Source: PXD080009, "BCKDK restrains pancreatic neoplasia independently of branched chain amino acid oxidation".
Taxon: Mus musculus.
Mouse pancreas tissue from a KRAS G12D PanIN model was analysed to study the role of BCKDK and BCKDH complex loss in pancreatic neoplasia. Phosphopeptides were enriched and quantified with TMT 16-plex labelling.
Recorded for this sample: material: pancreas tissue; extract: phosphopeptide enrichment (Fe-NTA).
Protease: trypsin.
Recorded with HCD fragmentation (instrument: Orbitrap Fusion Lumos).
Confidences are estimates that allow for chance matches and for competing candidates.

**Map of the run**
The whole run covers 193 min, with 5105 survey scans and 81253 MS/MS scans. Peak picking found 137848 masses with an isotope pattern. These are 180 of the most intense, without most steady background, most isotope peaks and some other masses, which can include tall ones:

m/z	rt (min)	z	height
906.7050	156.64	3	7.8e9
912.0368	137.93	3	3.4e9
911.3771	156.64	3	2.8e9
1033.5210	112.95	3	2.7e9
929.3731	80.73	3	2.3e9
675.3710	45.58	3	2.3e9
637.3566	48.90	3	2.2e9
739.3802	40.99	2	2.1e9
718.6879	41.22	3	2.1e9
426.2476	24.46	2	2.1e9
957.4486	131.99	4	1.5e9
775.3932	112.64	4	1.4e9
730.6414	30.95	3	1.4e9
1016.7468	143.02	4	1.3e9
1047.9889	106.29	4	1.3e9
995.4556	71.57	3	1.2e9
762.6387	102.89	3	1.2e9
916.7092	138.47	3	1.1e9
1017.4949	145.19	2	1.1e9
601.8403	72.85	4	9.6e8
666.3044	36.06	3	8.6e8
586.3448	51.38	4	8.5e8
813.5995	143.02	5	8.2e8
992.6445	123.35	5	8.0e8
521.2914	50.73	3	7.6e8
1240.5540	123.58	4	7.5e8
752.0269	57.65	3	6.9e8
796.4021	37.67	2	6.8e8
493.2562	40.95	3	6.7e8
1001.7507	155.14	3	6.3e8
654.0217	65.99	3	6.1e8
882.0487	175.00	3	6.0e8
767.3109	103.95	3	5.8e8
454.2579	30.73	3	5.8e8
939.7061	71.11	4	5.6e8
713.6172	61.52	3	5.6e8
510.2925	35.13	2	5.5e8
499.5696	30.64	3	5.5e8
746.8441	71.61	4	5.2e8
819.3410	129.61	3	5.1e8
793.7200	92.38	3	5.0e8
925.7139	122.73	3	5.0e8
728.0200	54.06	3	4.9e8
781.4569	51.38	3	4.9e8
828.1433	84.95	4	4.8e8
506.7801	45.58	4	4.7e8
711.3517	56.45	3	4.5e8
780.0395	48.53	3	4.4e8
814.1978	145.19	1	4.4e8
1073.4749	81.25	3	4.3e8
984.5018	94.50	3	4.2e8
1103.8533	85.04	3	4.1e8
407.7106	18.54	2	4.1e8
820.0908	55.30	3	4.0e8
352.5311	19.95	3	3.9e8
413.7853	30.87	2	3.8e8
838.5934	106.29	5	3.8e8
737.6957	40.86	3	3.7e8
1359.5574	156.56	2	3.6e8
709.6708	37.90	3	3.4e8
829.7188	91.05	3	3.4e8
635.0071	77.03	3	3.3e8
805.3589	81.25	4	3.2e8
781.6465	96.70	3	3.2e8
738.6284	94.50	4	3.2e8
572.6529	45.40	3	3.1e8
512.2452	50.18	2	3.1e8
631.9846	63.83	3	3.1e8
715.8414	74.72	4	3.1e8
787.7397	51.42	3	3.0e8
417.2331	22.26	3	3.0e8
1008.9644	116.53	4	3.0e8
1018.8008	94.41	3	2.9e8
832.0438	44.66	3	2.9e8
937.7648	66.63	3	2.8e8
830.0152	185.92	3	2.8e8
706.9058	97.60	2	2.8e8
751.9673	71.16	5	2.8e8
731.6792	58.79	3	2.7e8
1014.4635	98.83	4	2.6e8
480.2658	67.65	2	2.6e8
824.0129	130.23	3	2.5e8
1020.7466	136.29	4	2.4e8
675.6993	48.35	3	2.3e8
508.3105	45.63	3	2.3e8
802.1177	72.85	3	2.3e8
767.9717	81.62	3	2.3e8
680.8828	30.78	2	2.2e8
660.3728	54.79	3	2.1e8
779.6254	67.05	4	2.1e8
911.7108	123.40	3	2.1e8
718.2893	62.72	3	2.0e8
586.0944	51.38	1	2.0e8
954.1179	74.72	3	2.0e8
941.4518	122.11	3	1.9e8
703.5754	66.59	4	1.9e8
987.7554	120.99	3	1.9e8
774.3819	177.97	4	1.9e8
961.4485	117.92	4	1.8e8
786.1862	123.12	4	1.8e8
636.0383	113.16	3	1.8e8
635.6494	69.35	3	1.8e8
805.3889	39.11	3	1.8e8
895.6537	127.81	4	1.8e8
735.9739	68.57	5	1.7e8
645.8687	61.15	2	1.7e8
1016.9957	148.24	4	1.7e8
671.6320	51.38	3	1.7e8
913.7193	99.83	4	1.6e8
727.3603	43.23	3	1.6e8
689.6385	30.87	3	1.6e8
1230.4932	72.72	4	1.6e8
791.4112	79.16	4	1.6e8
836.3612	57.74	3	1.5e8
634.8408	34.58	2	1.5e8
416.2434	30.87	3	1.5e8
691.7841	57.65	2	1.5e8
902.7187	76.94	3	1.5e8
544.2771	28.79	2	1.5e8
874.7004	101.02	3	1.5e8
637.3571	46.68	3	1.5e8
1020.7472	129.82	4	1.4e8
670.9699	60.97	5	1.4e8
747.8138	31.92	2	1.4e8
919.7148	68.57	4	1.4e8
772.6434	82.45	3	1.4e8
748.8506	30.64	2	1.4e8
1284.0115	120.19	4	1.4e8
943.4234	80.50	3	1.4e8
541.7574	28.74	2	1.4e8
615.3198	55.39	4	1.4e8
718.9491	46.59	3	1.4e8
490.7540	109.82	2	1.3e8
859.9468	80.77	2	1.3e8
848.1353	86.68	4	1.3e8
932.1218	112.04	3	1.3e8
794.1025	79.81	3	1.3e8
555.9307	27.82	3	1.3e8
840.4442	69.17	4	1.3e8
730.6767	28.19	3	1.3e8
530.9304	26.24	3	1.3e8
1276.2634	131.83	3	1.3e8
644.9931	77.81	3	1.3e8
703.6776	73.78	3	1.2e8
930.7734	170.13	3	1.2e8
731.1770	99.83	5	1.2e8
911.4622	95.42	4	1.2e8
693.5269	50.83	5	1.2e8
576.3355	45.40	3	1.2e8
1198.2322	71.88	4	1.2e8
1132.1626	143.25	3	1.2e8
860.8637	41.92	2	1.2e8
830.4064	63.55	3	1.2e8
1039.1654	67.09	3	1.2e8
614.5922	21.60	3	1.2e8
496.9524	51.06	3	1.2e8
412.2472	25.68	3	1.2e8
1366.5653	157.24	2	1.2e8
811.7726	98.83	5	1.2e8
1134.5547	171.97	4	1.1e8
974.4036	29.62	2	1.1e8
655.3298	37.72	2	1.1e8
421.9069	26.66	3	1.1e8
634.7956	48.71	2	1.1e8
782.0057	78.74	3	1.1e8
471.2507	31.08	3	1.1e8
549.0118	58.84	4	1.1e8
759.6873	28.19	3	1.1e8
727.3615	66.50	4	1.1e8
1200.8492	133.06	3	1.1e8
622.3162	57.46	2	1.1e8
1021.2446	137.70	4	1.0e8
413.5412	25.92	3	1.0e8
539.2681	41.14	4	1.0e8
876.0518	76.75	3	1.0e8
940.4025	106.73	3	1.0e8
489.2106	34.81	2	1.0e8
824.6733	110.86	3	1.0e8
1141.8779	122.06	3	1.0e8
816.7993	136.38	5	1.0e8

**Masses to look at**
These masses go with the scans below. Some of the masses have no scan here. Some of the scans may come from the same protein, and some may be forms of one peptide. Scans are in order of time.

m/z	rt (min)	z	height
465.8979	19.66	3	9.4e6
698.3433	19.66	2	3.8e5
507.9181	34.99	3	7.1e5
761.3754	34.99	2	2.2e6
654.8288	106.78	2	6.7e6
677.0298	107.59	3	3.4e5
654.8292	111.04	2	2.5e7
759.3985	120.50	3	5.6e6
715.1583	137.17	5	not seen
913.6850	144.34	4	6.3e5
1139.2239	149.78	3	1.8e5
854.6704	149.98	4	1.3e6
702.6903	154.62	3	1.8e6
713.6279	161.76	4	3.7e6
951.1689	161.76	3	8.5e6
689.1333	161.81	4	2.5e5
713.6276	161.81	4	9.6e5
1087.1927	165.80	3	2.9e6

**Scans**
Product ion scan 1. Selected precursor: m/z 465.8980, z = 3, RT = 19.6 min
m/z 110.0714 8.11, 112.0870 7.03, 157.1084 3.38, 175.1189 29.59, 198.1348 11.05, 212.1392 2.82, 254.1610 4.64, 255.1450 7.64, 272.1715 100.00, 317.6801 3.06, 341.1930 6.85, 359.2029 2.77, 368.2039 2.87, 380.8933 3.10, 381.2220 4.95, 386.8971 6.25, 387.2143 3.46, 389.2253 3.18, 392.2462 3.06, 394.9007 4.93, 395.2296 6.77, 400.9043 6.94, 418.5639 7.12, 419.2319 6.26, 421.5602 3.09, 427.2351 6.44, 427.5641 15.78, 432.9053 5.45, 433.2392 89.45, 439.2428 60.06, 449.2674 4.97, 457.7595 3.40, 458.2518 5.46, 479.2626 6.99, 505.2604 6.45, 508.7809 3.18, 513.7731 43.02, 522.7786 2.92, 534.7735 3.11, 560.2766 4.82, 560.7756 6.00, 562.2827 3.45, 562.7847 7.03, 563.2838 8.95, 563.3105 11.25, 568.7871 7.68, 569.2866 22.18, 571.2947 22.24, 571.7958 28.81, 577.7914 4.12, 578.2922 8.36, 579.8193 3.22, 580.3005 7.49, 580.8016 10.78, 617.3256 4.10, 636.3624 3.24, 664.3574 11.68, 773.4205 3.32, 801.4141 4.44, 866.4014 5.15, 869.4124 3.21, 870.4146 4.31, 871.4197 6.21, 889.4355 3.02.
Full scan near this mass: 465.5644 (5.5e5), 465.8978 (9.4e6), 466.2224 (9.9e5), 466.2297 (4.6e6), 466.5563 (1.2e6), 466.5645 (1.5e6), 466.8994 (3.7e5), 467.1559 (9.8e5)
Plausible peptides: {"[TMTpro]-SGNTHRS[Phospho]PR": "99%"}
Source protein: CDC42 effector protein 1 (Cdc42ep1, A0A0R4J0S1)
Ion assignments: {"110.07": "Imm-H", "112.09": "Imm-R-NH3", "157.11": "y(1)-H2O", "175.12": "y(1)", "254.16": "y(2)-H2O", "255.15": "y(2)-NH3", "272.17": "y(2)", "317.68": "y(5)-H3PO4^2", "341.19": "y(3)-H3PO4", "368.20": "y(6)-H3PO4^2", "392.25": "b(1)", "433.24": "precursor-H3PO4^3", "449.27": "b(2)", "479.26": "b(6)^2", "513.77": "b(7)-H3PO4^2", "563.31": "b(3)", "636.36": "a(4)", "664.36": "b(4)", "773.42": "a(5)", "801.41": "b(5)"}

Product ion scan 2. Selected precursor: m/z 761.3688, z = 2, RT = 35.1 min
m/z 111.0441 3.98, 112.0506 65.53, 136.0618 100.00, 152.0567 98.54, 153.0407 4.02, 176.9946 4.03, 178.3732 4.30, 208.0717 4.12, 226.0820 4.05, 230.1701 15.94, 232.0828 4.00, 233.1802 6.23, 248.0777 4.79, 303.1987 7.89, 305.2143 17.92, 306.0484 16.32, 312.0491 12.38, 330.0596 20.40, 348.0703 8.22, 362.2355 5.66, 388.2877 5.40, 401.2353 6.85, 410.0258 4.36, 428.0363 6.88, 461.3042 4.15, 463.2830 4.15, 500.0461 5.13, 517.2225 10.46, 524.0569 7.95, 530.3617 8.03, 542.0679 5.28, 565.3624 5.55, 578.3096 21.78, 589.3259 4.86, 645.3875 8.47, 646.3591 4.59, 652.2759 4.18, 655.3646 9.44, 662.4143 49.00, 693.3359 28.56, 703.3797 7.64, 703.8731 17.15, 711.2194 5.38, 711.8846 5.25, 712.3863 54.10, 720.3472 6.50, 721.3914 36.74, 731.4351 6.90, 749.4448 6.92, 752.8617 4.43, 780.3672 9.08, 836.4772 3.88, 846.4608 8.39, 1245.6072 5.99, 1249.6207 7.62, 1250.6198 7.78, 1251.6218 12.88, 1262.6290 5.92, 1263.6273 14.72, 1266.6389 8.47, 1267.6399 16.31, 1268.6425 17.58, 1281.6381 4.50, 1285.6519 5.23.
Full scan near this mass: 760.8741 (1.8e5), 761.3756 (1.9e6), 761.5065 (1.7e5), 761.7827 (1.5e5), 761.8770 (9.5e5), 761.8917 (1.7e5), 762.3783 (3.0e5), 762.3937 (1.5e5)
Plausible peptides: {"[TMTpro]-GTDDS[Phospho]PK[TMTpro]N": "90%"}
Source protein: Transcription elongation factor A protein-like 3 (Tceal3, Q8R0A5) (or a close relative)
Ion assignments: {"305.21": "whole tag", "362.24": "b(1)", "463.28": "b(2)", "565.36": "y(2)", "578.31": "b(3)", "645.39": "y(3)-NH3", "646.36": "b(7)-H3PO4^2", "662.41": "y(3)", "693.34": "b(4)", "712.39": "precursor-H3PO4^2", "731.44": "y(4)-H3PO4", "752.86": "precursor-NH3^2", "846.46": "y(5)-H3PO4"}

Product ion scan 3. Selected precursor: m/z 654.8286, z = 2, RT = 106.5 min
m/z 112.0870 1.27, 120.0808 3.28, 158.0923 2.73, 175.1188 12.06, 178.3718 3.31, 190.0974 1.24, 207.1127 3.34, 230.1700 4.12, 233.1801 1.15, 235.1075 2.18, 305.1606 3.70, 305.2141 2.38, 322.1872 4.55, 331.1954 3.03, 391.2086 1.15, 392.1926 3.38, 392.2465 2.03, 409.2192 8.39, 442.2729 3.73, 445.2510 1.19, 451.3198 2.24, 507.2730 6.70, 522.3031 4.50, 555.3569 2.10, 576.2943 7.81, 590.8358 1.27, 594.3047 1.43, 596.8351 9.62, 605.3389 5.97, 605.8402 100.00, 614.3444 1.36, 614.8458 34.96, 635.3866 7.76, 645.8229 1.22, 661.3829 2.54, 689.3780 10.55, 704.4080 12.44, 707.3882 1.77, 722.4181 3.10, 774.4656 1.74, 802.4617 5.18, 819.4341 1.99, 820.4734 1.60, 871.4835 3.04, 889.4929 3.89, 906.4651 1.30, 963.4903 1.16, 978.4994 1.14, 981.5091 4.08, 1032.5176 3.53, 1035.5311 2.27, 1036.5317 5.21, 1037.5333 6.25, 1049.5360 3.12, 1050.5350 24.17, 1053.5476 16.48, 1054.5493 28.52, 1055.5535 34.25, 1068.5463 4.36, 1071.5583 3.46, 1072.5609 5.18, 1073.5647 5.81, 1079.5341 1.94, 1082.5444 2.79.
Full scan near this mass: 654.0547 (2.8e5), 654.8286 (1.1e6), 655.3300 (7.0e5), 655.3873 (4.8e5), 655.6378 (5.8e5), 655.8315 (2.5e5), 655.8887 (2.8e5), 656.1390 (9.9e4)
Plausible peptides: {"[TMTpro]-SDS[Phospho]LLSFR": "99%"}
Source protein: CDC42 effector protein 1 (Cdc42ep1, A0A0R4J0S1)
Ion assignments: {"112.09": "Imm-R-NH3", "120.08": "Imm-F", "158.09": "y(1)-NH3", "175.12": "y(1)", "207.11": "int(SF-CO)", "235.11": "int(SF)", "305.16": "y(2)-NH3", "305.21": "whole tag", "322.19": "y(2)", "391.21": "y(3)-H2O", "392.19": "y(3)-NH3", "392.25": "b(1)", "409.22": "y(3)", "507.27": "b(2)", "522.30": "y(4)", "576.29": "b(3)-H3PO4", "605.84": "precursor-H3PO4^2", "635.39": "y(5)", "645.82": "precursor-H2O^2", "689.38": "b(4)-H3PO4", "704.41": "y(6)-H3PO4", "802.46": "b(5)-H3PO4", "819.43": "y(7)-H3PO4", "889.49": "b(6)-H3PO4"}

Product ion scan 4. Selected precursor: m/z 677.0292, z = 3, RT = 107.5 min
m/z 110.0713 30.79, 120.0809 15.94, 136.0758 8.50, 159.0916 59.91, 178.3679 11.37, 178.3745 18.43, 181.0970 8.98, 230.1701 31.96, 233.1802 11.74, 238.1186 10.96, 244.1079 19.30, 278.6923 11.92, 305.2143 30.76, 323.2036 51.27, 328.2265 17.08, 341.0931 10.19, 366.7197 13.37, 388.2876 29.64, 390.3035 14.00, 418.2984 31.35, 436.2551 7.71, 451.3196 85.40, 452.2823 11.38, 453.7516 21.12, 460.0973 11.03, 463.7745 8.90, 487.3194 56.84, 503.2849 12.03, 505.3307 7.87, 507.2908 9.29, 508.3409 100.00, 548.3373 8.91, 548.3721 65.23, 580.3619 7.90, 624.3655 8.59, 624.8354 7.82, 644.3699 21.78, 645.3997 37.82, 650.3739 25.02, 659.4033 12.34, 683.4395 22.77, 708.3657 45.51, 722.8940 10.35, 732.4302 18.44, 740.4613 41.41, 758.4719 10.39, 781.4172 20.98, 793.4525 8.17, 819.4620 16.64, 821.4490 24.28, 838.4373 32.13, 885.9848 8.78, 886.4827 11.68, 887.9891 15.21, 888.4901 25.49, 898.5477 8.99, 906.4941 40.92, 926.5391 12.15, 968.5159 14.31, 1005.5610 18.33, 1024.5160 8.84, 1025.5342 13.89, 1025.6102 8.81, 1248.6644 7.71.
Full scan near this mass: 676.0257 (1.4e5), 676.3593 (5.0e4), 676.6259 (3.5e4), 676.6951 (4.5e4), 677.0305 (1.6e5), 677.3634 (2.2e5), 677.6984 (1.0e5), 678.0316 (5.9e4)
Plausible peptides: {"[TMTpro]-LS[Phospho]PVGWVSSSHGK[TMTpro]": "99%"}
Source protein: CDC42 effector protein 1 (Cdc42ep1, A0A0R4J0S1)
Ion assignments: {"110.07": "Imm-H", "159.09": "Imm-W", "244.11": "int(GW)", "305.21": "whole tag", "323.20": "y(3)^2", "366.72": "y(4)^2", "390.30": "a(1)", "418.30": "b(1)", "451.32": "y(1)", "453.75": "y(6)^2", "487.32": "b(2)-H3PO4", "503.28": "y(7)^2", "508.34": "y(2)", "624.84": "y(9)^2", "644.37": "precursor-H3PO4^3", "645.40": "y(3)", "683.44": "b(4)-H3PO4", "722.89": "y(11)^2", "732.43": "y(4)", "740.46": "b(5)-H3PO4", "781.42": "b(4)", "819.46": "y(5)", "838.44": "b(5)", "888.49": "y(6)-H2O", "906.49": "y(6)", "926.54": "b(6)-H3PO4", "1005.56": "y(7)", "1024.52": "b(6)", "1025.61": "b(7)-H3PO4", "1248.66": "y(9)"}

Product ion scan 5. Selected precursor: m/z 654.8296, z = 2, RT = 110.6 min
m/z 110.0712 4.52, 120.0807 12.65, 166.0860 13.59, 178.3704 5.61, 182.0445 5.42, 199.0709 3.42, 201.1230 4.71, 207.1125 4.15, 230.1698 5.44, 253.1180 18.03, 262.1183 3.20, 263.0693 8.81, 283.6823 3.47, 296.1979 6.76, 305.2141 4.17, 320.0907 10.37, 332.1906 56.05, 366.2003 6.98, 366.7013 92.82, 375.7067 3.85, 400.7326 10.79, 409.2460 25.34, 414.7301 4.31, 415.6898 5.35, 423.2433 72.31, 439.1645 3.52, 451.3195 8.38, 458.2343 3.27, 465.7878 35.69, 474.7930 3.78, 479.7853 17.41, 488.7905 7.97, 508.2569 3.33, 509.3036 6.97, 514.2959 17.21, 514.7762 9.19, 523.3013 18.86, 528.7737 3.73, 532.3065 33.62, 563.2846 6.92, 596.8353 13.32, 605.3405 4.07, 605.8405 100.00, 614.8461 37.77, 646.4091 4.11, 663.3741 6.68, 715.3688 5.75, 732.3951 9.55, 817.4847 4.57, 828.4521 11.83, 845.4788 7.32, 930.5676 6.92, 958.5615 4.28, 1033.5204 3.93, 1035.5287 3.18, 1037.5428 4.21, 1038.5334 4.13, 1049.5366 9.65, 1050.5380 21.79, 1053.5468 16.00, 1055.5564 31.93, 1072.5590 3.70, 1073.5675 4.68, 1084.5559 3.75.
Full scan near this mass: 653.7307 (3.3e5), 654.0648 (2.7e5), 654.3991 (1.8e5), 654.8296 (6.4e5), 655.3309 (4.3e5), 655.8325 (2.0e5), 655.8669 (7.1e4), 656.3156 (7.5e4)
Plausible peptides: {"[TMTpro]-RSDS[Phospho]LLSF": "99%"}
Source protein: CDC42 effector protein 1 (Cdc42ep1, A0A0R4J0S1)
Ion assignments: {"120.08": "Imm-F", "166.09": "y(1)", "201.12": "int(LS)", "253.12": "y(2)", "305.21": "whole tag", "366.20": "y(3)", "366.70": "b(4)-H3PO4^2", "415.69": "b(4)^2", "423.24": "b(5)-H3PO4^2", "479.79": "b(6)-H3PO4^2", "523.30": "b(7)-H3PO4^2", "528.77": "b(6)^2", "563.28": "b(7)-H2O^2", "605.84": "precursor-H3PO4^2", "663.37": "b(3)", "732.40": "b(4)-H3PO4", "845.48": "b(5)-H3PO4", "958.56": "b(6)-H3PO4", "1038.53": "b(6)-H2O"}

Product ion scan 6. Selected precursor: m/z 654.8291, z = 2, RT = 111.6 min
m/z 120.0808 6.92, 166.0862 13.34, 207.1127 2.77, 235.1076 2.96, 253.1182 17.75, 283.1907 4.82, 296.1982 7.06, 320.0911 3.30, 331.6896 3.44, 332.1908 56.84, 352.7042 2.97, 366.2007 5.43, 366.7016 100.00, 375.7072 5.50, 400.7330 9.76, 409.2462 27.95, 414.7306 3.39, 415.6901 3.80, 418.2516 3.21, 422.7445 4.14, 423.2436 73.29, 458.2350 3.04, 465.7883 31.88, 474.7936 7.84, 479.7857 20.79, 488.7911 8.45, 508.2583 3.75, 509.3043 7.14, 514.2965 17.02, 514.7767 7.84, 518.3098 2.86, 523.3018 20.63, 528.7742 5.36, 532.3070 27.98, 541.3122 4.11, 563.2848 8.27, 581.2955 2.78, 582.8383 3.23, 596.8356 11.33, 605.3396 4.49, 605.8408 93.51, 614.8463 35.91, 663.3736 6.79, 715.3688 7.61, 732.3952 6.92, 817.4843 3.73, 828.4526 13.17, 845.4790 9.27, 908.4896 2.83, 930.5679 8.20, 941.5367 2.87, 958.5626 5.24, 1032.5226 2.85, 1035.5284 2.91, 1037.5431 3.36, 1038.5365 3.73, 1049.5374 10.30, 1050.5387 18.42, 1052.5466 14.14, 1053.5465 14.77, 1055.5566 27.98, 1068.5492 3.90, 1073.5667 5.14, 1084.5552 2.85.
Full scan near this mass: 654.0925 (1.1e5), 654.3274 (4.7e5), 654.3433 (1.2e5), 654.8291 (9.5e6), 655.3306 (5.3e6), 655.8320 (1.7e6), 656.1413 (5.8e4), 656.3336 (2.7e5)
Same precursor as scan 5. The peaks in common include scan 5's b(3), b(4)^2, b(6)^2, y(1), y(2) and y(3).
Plausible peptides: {"[TMTpro]-RSDS[Phospho]LLSF": "99%"}
Source protein: CDC42 effector protein 1 (Cdc42ep1, A0A0R4J0S1)
Ion assignments: {"120.08": "Imm-F", "166.09": "y(1)", "235.11": "y(2)-H2O", "253.12": "y(2)", "366.20": "y(3)", "366.70": "b(4)-H3PO4^2", "415.69": "b(4)^2", "423.24": "b(5)-H3PO4^2", "479.79": "b(6)-H3PO4^2", "523.30": "b(7)-H3PO4^2", "528.77": "b(6)^2", "563.28": "b(7)-H2O^2", "605.84": "precursor-H3PO4^2", "663.37": "b(3)", "732.40": "b(4)-H3PO4", "845.48": "b(5)-H3PO4", "958.56": "b(6)-H3PO4", "1038.54": "b(6)-H2O"}

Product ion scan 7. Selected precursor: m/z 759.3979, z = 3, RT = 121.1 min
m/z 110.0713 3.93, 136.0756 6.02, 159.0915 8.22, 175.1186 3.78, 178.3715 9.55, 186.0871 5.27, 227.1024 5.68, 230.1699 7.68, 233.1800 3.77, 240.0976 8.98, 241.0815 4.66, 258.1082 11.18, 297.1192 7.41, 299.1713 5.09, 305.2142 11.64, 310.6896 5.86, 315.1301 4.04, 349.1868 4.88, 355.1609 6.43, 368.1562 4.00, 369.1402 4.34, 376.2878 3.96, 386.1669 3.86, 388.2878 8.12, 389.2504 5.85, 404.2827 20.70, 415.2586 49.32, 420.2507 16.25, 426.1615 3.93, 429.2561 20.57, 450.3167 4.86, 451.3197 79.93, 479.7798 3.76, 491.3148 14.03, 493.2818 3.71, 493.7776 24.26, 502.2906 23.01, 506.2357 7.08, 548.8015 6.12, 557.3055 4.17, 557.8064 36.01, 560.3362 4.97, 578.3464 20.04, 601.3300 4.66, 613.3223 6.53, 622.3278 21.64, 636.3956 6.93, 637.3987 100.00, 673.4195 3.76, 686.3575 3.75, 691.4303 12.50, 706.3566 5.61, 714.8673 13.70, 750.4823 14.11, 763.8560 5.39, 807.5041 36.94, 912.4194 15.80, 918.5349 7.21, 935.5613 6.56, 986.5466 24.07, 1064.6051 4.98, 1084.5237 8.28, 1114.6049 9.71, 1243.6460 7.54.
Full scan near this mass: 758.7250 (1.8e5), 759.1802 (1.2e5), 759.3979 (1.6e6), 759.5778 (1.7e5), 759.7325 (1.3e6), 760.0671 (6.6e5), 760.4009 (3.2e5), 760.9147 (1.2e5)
Plausible peptides: {"[TMTpro]-VSSLS[Phospho]PEQEQGLWK[TMTpro]": "99%"}
Source protein: Protein FAM76B (Fam76b, Q80XP8)
Ion assignments: {"159.09": "Imm-W", "186.09": "int(QG)", "227.10": "int(PE)", "240.10": "int(EQ-H2O)", "258.11": "int(EQ)", "297.12": "int(EQG-H2O)", "299.17": "int(QGL)", "305.21": "whole tag", "310.69": "y(2)-NH3^2", "315.13": "int(EQG)", "355.16": "int(PEQ)", "368.16": "int(QEQ-H2O)", "376.29": "a(1)", "386.17": "int(QEQ)", "404.28": "b(1)", "451.32": "y(1)", "491.31": "b(2)", "560.34": "b(3)-H2O", "578.35": "b(3)", "637.40": "y(2)", "673.42": "b(4)-H2O", "691.43": "b(4)", "750.48": "y(3)", "807.50": "y(4)", "918.53": "y(5)-NH3", "935.56": "y(5)", "986.55": "b(7)-H3PO4", "1064.61": "y(6)", "1084.52": "b(7)", "1114.60": "b(8)-H3PO4", "1243.65": "b(9)-H3PO4"}

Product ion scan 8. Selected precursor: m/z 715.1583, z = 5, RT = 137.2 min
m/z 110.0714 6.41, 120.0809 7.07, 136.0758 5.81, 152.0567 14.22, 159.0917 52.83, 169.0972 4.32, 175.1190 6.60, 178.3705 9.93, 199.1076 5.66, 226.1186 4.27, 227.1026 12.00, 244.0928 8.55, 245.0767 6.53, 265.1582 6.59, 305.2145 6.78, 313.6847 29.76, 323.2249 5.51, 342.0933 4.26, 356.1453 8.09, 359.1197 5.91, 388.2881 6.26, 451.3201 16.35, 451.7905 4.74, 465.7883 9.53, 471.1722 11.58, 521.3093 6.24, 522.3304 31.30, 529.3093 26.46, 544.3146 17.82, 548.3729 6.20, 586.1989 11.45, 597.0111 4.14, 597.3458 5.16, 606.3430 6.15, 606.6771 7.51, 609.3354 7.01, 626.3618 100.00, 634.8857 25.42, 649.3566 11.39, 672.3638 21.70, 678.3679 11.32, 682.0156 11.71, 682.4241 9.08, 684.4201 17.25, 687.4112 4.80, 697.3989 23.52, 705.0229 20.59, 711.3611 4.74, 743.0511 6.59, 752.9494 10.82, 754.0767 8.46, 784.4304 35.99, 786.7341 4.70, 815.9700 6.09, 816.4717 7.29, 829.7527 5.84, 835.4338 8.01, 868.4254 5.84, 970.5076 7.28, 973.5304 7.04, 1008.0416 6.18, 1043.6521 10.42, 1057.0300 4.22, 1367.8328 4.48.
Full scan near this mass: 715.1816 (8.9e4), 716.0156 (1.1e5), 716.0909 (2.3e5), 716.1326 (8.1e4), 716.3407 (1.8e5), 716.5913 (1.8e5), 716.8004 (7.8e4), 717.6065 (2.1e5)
Plausible peptides: {"[TMTpro]-RELAGVLPQVHGS[Phospho]WESLNEDWSAPPASVR": "98%"}
Source protein: CDC42 effector protein 1 (Cdc42ep1, A0A0R4J0S1)
Ion assignments: {"110.07": "Imm-H", "159.09": "Imm-W", "169.10": "int(AP)", "175.12": "y(1)", "226.12": "int(PQ)", "244.09": "int(NE)", "245.08": "int(ED)", "265.16": "y(5)^2", "305.21": "whole tag", "313.68": "y(6)^2", "359.12": "int(NED)", "465.79": "b(6)^2", "521.31": "b(12)^3", "522.33": "b(7)^2", "529.31": "y(5)", "609.34": "y(6)-NH3", "626.36": "y(6)", "634.89": "b(9)^2", "682.02": "b(15)^3", "684.42": "b(10)^2", "697.40": "y(7)", "752.95": "b(11)^2", "784.43": "y(8)", "786.73": "b(18)^3", "815.97": "b(13)-H3PO4^2", "816.47": "b(13)-H3PO4^2+i", "829.75": "b(19)^3", "970.51": "y(9)", "973.53": "b(15)-H3PO4^2", "1043.65": "b(7)", "1057.03": "b(16)-H2O^2", "1367.83": "b(10)"}

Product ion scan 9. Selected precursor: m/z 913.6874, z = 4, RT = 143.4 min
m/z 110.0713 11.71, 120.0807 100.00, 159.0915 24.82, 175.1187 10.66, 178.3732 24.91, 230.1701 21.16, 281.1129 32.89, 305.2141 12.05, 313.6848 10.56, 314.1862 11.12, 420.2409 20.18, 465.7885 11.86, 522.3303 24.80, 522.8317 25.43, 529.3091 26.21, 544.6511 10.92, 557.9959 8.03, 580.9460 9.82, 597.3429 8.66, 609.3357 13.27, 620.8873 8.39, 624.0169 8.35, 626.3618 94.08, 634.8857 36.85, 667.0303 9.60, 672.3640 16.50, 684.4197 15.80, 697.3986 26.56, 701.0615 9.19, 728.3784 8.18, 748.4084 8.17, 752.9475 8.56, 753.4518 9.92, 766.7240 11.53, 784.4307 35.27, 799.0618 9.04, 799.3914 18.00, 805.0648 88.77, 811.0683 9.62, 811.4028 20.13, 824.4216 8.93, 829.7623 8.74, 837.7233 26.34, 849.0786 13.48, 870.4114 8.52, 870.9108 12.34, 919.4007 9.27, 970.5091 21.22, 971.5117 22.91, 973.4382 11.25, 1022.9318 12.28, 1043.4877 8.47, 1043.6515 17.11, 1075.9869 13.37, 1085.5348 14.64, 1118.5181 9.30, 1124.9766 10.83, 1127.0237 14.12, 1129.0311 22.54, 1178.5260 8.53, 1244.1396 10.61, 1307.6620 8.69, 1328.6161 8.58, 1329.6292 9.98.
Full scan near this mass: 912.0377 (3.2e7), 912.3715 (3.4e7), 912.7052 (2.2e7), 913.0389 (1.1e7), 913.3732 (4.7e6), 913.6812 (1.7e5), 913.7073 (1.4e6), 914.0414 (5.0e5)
Against scan 8, the neutral mass is about 79.97 Da heavier. Shared peaks include scan 8's b(11)^2, y(1), y(5), y(6), y(6)^2, y(7), y(8) and y(9).
Plausible peptides: {"[TMTpro]-RELAGVLPQVHGS[Phospho]WES[Phospho]LNEDWSAPPASVR": "90%"}
Source protein: CDC42 effector protein 1 (Cdc42ep1, A0A0R4J0S1)
Ion assignments: {"110.07": "Imm-H", "159.09": "Imm-W", "175.12": "y(1)", "305.21": "whole tag", "313.68": "y(6)^2", "465.79": "b(6)^2", "522.33": "b(7)^2", "522.83": "b(7)^2+i", "529.31": "y(5)", "609.34": "y(6)-NH3", "626.36": "y(6)", "634.89": "b(9)^2", "684.42": "b(10)^2", "697.40": "y(7)", "752.95": "b(11)^2", "753.45": "b(11)^2+i", "784.43": "y(8)", "970.51": "y(9)", "971.51": "y(9)+i", "1043.65": "b(7)", "1085.53": "y(10)", "1328.62": "y(12)", "1329.63": "y(12)+i"}

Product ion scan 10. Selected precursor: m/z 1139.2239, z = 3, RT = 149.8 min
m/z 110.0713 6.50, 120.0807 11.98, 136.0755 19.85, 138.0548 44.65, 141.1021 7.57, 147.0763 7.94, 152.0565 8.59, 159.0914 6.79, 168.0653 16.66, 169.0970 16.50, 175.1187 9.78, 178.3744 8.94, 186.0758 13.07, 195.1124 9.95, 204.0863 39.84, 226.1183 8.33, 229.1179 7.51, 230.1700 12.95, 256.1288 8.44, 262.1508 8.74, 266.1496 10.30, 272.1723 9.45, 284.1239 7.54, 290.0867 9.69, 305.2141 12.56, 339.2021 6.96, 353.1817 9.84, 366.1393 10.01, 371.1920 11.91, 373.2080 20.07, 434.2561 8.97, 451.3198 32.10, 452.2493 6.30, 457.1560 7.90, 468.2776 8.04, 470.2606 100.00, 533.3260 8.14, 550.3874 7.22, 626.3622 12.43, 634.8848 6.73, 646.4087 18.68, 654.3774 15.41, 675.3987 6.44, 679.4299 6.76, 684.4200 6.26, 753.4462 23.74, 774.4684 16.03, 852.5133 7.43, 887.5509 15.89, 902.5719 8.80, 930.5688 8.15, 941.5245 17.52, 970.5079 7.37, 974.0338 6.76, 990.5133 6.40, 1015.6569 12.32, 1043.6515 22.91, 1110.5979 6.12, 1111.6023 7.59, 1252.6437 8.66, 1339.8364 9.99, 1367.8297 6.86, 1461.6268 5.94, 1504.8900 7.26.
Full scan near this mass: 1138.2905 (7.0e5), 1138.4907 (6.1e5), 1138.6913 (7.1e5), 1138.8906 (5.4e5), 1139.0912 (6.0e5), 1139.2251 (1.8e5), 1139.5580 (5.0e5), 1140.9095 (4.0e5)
Relative to scan 8, the neutral mass is about 156.11 Da lighter. The peaks in common include that scan's b(7), b(9)^2, b(10) and b(10)^2. Shifted by that mass: that scan's y(5) to 373.21 (y(4) here), y(6) to 470.26 (y(5) here).
Plausible peptides: {"[TMTpro]-RELAGVLPQVHGSWES[Phospho]LNEDWSAPPASV": "55%", "[TMTpro]-RELAGVLPQVHGSWESLNEDWS[Phospho]APPASV": "20%", "[TMTpro]-RELAGVLPQVHGS[Phospho]WESLNEDWSAPPASV": "15%"}
Too few site-determining ions to place the modification firmly.
Source protein: CDC42 effector protein 1 (Cdc42ep1, A0A0R4J0S1)
Ion assignments, taking the likeliest candidate: {"110.07": "Imm-H", "159.09": "Imm-W", "256.13": "int(SAP)", "266.15": "int(APP)", "305.21": "whole tag", "339.20": "int(LPQ)", "353.18": "int(SAPP)", "371.19": "int(ELAG)", "373.21": "y(4)", "452.25": "y(5)-H2O", "470.26": "y(5)", "634.88": "b(9)^2", "684.42": "b(10)^2", "902.57": "a(6)", "930.57": "b(6)", "1015.66": "a(7)", "1043.65": "b(7)", "1252.64": "b(20)-H3PO4^2", "1339.84": "a(10)", "1367.83": "b(10)", "1504.89": "b(11)"}

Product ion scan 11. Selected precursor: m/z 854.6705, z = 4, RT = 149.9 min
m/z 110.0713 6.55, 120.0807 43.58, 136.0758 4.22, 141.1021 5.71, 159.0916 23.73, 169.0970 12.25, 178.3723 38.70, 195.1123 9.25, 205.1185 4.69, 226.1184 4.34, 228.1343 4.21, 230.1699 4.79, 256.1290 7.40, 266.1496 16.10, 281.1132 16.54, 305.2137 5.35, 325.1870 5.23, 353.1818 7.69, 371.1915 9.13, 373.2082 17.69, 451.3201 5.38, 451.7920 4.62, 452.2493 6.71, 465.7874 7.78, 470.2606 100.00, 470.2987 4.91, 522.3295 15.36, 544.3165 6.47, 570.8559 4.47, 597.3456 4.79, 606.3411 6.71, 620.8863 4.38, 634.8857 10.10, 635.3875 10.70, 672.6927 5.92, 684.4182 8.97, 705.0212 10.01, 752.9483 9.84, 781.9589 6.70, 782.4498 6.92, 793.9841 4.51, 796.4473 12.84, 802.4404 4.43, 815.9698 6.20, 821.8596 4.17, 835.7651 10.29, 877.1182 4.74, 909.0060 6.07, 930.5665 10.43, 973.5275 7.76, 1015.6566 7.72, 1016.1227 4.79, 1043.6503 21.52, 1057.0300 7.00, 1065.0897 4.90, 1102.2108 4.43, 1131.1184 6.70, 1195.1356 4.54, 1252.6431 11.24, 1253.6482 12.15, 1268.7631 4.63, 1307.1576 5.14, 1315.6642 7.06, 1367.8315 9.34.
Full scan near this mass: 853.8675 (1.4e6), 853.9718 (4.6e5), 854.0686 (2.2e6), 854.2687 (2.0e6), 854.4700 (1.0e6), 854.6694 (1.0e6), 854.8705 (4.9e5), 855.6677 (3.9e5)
Against scan 8, this peptide measures about 156.10 Da lighter. Recurring here: that scan's b(6)^2, b(7), b(7)^2, b(9)^2, b(10), b(10)^2 and b(11)^2. Shifted by that mass: scan 8's y(5) to 373.21 (y(4) here), y(6) to 470.26 (y(5) here).
Plausible peptides: {"[TMTpro]-RELAGVLPQVHGS[Phospho]WESLNEDWSAPPASV": "98%"}
Source protein: CDC42 effector protein 1 (Cdc42ep1, A0A0R4J0S1)
Ion assignments: {"110.07": "Imm-H", "141.10": "int(AP-CO)", "159.09": "Imm-W", "169.10": "int(AP)", "195.11": "int(PP)", "205.12": "y(2)", "226.12": "int(PQ)", "228.13": "int(QV)", "256.13": "int(SAP)", "266.15": "int(APP)", "305.21": "whole tag", "325.19": "int(PQV)", "353.18": "int(SAPP)", "371.19": "int(ELAG)", "373.21": "y(4)", "452.25": "y(5)-H2O", "465.79": "b(6)^2", "470.26": "y(5)", "522.33": "b(7)^2", "570.86": "b(8)^2", "634.89": "b(9)^2", "635.39": "b(9)^2+i", "684.42": "b(10)^2", "752.95": "b(11)^2", "815.97": "b(13)-H3PO4^2", "909.01": "b(14)-H3PO4^2", "930.57": "b(6)", "973.53": "b(15)-H3PO4^2", "1015.66": "a(7)", "1043.65": "b(7)", "1057.03": "b(16)-H2O^2", "1195.14": "b(19)-H3PO4^2", "1252.64": "b(20)-H3PO4^2", "1268.76": "b(9)", "1367.83": "b(10)"}

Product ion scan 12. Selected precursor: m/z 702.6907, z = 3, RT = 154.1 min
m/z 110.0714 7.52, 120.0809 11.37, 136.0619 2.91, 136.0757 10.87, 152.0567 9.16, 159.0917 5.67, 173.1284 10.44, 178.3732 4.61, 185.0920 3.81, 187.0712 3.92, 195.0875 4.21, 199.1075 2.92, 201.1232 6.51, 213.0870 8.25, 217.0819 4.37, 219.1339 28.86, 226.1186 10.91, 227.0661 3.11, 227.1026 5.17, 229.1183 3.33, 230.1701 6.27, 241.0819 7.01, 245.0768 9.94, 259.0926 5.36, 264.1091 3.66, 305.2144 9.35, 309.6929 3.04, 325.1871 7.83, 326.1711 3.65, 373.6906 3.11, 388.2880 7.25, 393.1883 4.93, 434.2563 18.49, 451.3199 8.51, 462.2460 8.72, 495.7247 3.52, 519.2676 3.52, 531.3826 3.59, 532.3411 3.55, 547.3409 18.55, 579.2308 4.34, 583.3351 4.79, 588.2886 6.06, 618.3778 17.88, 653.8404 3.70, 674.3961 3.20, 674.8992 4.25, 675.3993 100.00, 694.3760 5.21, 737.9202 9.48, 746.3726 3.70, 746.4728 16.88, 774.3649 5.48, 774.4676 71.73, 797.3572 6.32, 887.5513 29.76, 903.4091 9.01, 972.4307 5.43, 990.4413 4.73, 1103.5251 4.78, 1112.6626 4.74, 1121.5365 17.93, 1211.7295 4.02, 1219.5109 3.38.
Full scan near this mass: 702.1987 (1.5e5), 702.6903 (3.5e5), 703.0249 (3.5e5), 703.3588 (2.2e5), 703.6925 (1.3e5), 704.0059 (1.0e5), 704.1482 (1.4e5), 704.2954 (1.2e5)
Plausible peptides: {"[TMTpro]-ELAGVLPQVHGS[Phospho]WESL": "98%"}
Source protein: CDC42 effector protein 1 (Cdc42ep1, A0A0R4J0S1)
Ion assignments: {"110.07": "Imm-H", "159.09": "Imm-W", "195.09": "int(HG)", "201.12": "y(2)-H2O", "217.08": "int(ES)", "219.13": "y(2)", "226.12": "int(PQ)", "305.21": "whole tag", "325.19": "int(PQV)", "434.26": "b(1)", "462.25": "int(PQVH)", "519.27": "int(PQVHG)", "547.34": "b(2)", "618.38": "b(3)", "674.90": "b(10)^2", "675.40": "b(4)", "737.92": "b(12)-H3PO4^2", "746.47": "a(5)", "774.47": "b(5)", "797.36": "y(7)-H3PO4", "887.55": "b(6)", "1112.66": "b(8)", "1121.54": "y(10)-H3PO4", "1211.73": "b(9)", "1219.51": "y(10)"}

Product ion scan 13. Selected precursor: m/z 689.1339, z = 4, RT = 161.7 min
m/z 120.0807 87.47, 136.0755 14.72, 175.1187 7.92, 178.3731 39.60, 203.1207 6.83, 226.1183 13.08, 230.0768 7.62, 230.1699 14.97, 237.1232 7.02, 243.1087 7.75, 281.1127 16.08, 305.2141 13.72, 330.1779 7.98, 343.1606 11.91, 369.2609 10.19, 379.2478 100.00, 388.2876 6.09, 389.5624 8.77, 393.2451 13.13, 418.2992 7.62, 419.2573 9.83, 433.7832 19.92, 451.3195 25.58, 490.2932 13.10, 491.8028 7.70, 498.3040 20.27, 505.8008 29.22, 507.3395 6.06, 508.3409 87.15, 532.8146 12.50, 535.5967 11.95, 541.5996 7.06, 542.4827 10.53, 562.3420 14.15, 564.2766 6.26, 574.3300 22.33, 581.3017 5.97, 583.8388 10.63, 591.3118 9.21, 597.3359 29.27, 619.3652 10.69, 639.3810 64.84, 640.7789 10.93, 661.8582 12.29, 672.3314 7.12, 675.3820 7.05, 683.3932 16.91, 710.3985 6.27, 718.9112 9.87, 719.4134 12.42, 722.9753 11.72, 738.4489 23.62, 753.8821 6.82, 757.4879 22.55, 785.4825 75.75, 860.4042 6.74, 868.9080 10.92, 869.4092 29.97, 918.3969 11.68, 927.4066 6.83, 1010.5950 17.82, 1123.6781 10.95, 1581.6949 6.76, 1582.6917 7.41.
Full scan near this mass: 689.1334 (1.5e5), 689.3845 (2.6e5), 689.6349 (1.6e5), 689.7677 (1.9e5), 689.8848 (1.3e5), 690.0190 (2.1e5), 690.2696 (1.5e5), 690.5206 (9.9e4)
Plausible peptides: {"[TMTpro]-NAIS[Dehydrated]LPQLNQATYDSLVMGK[TMTpro]": "40%"}
Source protein: CDC42 effector protein 1 (Cdc42ep1, A0A0R4J0S1), if the peptide is right
Ion assignments: {"136.08": "Imm-Y", "305.21": "whole tag", "419.26": "b(1)", "451.32": "y(1)", "490.29": "b(2)", "508.34": "y(2)", "581.30": "int(PQLNQ)", "639.38": "y(3)", "738.45": "y(4)", "757.49": "a(5)", "785.48": "b(5)", "1010.60": "b(7)", "1123.68": "b(8)"}

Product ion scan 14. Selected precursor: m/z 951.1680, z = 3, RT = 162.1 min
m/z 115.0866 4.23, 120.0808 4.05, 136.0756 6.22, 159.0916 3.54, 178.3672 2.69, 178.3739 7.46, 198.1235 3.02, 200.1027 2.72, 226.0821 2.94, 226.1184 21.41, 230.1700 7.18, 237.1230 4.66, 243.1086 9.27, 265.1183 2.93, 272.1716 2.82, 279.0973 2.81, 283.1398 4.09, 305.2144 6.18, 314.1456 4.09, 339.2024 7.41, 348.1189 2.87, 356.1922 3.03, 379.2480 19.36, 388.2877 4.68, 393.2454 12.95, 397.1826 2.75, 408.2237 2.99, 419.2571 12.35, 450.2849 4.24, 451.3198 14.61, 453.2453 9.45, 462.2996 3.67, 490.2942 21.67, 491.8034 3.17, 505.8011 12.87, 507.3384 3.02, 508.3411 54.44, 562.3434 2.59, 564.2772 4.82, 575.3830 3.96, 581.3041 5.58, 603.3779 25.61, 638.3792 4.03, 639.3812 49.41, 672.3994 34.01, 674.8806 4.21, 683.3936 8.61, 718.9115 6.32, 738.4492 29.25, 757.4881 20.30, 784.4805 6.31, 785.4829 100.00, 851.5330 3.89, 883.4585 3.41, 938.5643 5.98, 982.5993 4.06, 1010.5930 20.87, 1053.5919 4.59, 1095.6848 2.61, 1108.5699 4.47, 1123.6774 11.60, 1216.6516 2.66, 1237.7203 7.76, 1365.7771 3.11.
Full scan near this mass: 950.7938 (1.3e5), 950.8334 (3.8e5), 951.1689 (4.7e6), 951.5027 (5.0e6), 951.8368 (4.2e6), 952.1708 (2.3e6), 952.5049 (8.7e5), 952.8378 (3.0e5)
Plausible peptides: {"[TMTpro]-NAIS[Phospho]LPQLNQATYDSLVMGK[TMTpro]": "99%"}
Source protein: CDC42 effector protein 1 (Cdc42ep1, A0A0R4J0S1)
Ion assignments: {"136.08": "Imm-Y", "198.12": "int(PQ-CO)", "200.10": "int(QA)", "226.12": "int(PQ)", "237.12": "int(TY-CO)", "243.11": "int(NQ)", "265.12": "int(TY)", "279.10": "int(YD)", "305.21": "whole tag", "314.15": "int(NQA)", "339.20": "int(LPQ)", "356.19": "int(QLN)", "419.26": "b(1)", "451.32": "y(1)", "453.25": "int(PQLN)", "462.30": "a(2)", "490.29": "b(2)", "508.34": "y(2)", "575.38": "a(3)", "581.30": "int(PQLNQ)", "603.38": "b(3)", "639.38": "y(3)", "672.40": "b(4)-H3PO4", "738.45": "y(4)", "785.48": "b(5)-H3PO4", "851.53": "y(5)", "883.46": "b(5)", "938.56": "y(6)", "1010.59": "b(7)-H3PO4", "1053.59": "y(7)", "1108.57": "b(7)", "1123.68": "b(8)-H3PO4", "1216.65": "y(8)", "1237.72": "b(9)-H3PO4", "1365.78": "b(10)-H3PO4"}

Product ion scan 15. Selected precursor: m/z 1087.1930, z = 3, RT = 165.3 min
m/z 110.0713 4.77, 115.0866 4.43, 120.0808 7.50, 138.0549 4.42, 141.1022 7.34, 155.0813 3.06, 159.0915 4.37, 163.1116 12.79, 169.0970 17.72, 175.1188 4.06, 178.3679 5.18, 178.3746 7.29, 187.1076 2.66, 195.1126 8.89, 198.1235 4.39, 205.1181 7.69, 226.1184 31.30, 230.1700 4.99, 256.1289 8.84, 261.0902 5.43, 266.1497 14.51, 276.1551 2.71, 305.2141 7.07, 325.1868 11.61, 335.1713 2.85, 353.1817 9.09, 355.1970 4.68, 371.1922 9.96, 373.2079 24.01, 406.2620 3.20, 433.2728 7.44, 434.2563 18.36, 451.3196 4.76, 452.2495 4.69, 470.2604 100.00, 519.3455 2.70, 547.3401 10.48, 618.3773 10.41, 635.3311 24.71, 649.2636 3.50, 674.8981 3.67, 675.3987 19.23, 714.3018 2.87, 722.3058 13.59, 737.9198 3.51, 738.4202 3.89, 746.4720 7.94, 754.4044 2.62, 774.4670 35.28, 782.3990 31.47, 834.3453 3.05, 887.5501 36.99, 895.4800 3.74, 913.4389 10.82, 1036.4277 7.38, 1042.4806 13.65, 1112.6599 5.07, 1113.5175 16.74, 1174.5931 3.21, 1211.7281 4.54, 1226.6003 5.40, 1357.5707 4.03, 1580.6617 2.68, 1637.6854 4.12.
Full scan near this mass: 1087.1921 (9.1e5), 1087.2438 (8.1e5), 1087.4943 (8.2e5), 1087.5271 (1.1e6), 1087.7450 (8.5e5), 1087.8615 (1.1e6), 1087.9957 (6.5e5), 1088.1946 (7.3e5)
Against scan 11, this peptide measures about 156.10 Da lighter. Shared peaks include scan 11's y(2), y(4) and y(5). Shifted by that mass, divided by the ion's charge: that scan's b(6) to 774.47 (b(5) here), b(7) to 887.55 (b(6) here), b(9) to 1112.66 (b(8) here), b(10) to 1211.73 (b(9) here), b(11)^2 to 674.90 (b(10)^2 here).
Plausible peptides: {"[TMTpro]-ELAGVLPQVHGS[Phospho]WESLNEDWSAPPASV": "98%"}
Source protein: CDC42 effector protein 1 (Cdc42ep1, A0A0R4J0S1)
Ion assignments: {"110.07": "Imm-H", "141.10": "int(AP-CO)", "159.09": "Imm-W", "169.10": "int(AP)", "187.11": "y(2)-H2O", "195.11": "int(PP)", "198.12": "int(PQ-CO)", "205.12": "y(2)", "226.12": "int(PQ)", "256.13": "int(SAP)", "266.15": "int(APP)", "276.16": "y(3)", "305.21": "whole tag", "325.19": "int(PQV)", "353.18": "int(SAPP)", "355.20": "y(4)-H2O", "373.21": "y(4)", "406.26": "a(1)", "434.26": "b(1)", "452.25": "y(5)-H2O", "470.26": "y(5)", "519.35": "a(2)", "547.34": "b(2)", "618.38": "b(3)", "674.90": "b(10)^2", "675.40": "b(4)", "737.92": "b(12)-H3PO4^2", "738.42": "b(12)-H3PO4^2+i", "746.47": "a(5)", "774.47": "b(5)", "887.55": "b(6)", "895.48": "b(14)-H3PO4^2", "1112.66": "b(8)", "1174.59": "b(19)-H3PO4^2", "1211.73": "b(9)"}

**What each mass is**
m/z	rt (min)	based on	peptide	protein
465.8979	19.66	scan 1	[TMTpro]-SGNTHRS[Phospho]PR	Cdc42ep1
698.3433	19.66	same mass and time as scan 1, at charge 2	[TMTpro]-SGNTHRS[Phospho]PR	Cdc42ep1
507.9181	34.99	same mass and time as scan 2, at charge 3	[TMTpro]-GTDDS[Phospho]PK[TMTpro]N	Tceal3 (or a close relative)
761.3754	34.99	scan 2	[TMTpro]-GTDDS[Phospho]PK[TMTpro]N	Tceal3 (or a close relative)
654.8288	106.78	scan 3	[TMTpro]-SDS[Phospho]LLSFR	Cdc42ep1
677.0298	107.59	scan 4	[TMTpro]-LS[Phospho]PVGWVSSSHGK[TMTpro]	Cdc42ep1
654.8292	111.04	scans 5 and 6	[TMTpro]-RSDS[Phospho]LLSF	Cdc42ep1
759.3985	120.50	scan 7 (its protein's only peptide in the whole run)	[TMTpro]-VSSLS[Phospho]PEQEQGLWK[TMTpro]	Fam76b (rests on one peptide)
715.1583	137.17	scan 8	[TMTpro]-RELAGVLPQVHGS[Phospho]WESLNEDWSAPPASVR	Cdc42ep1
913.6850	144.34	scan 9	[TMTpro]-RELAGVLPQVHGS[Phospho]WES[Phospho]LNEDWSAPPASVR	Cdc42ep1
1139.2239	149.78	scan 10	[TMTpro]-RELAGVLPQVHGSWES[Phospho]LNEDWSAPPASV (site uncertain)	Cdc42ep1
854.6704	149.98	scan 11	[TMTpro]-RELAGVLPQVHGS[Phospho]WESLNEDWSAPPASV	Cdc42ep1
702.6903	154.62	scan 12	[TMTpro]-ELAGVLPQVHGS[Phospho]WESL	Cdc42ep1
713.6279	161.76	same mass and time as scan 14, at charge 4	[TMTpro]-NAIS[Phospho]LPQLNQATYDSLVMGK[TMTpro]	Cdc42ep1
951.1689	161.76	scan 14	[TMTpro]-NAIS[Phospho]LPQLNQATYDSLVMGK[TMTpro]	Cdc42ep1
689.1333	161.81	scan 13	[TMTpro]-NAIS[Dehydrated]LPQLNQATYDSLVMGK[TMTpro] (only a guess)	Cdc42ep1, if the peptide is right
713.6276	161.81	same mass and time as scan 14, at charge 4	[TMTpro]-NAIS[Phospho]LPQLNQATYDSLVMGK[TMTpro]	Cdc42ep1
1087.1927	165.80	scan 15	[TMTpro]-ELAGVLPQVHGS[Phospho]WESLNEDWSAPPASV	Cdc42ep1

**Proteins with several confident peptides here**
- Scans 1, 3, 4, 5, 6, 8, 9, 10, 11, 12, 14 and 15: 9 peptides of CDC42 effector protein 1 (Cdc42ep1, A0A0R4J0S1). These scans cover residues 18-30, 71-79, 118-137, 204-212 and 356-384 of its 409 residues. Scan 13 may belong here too.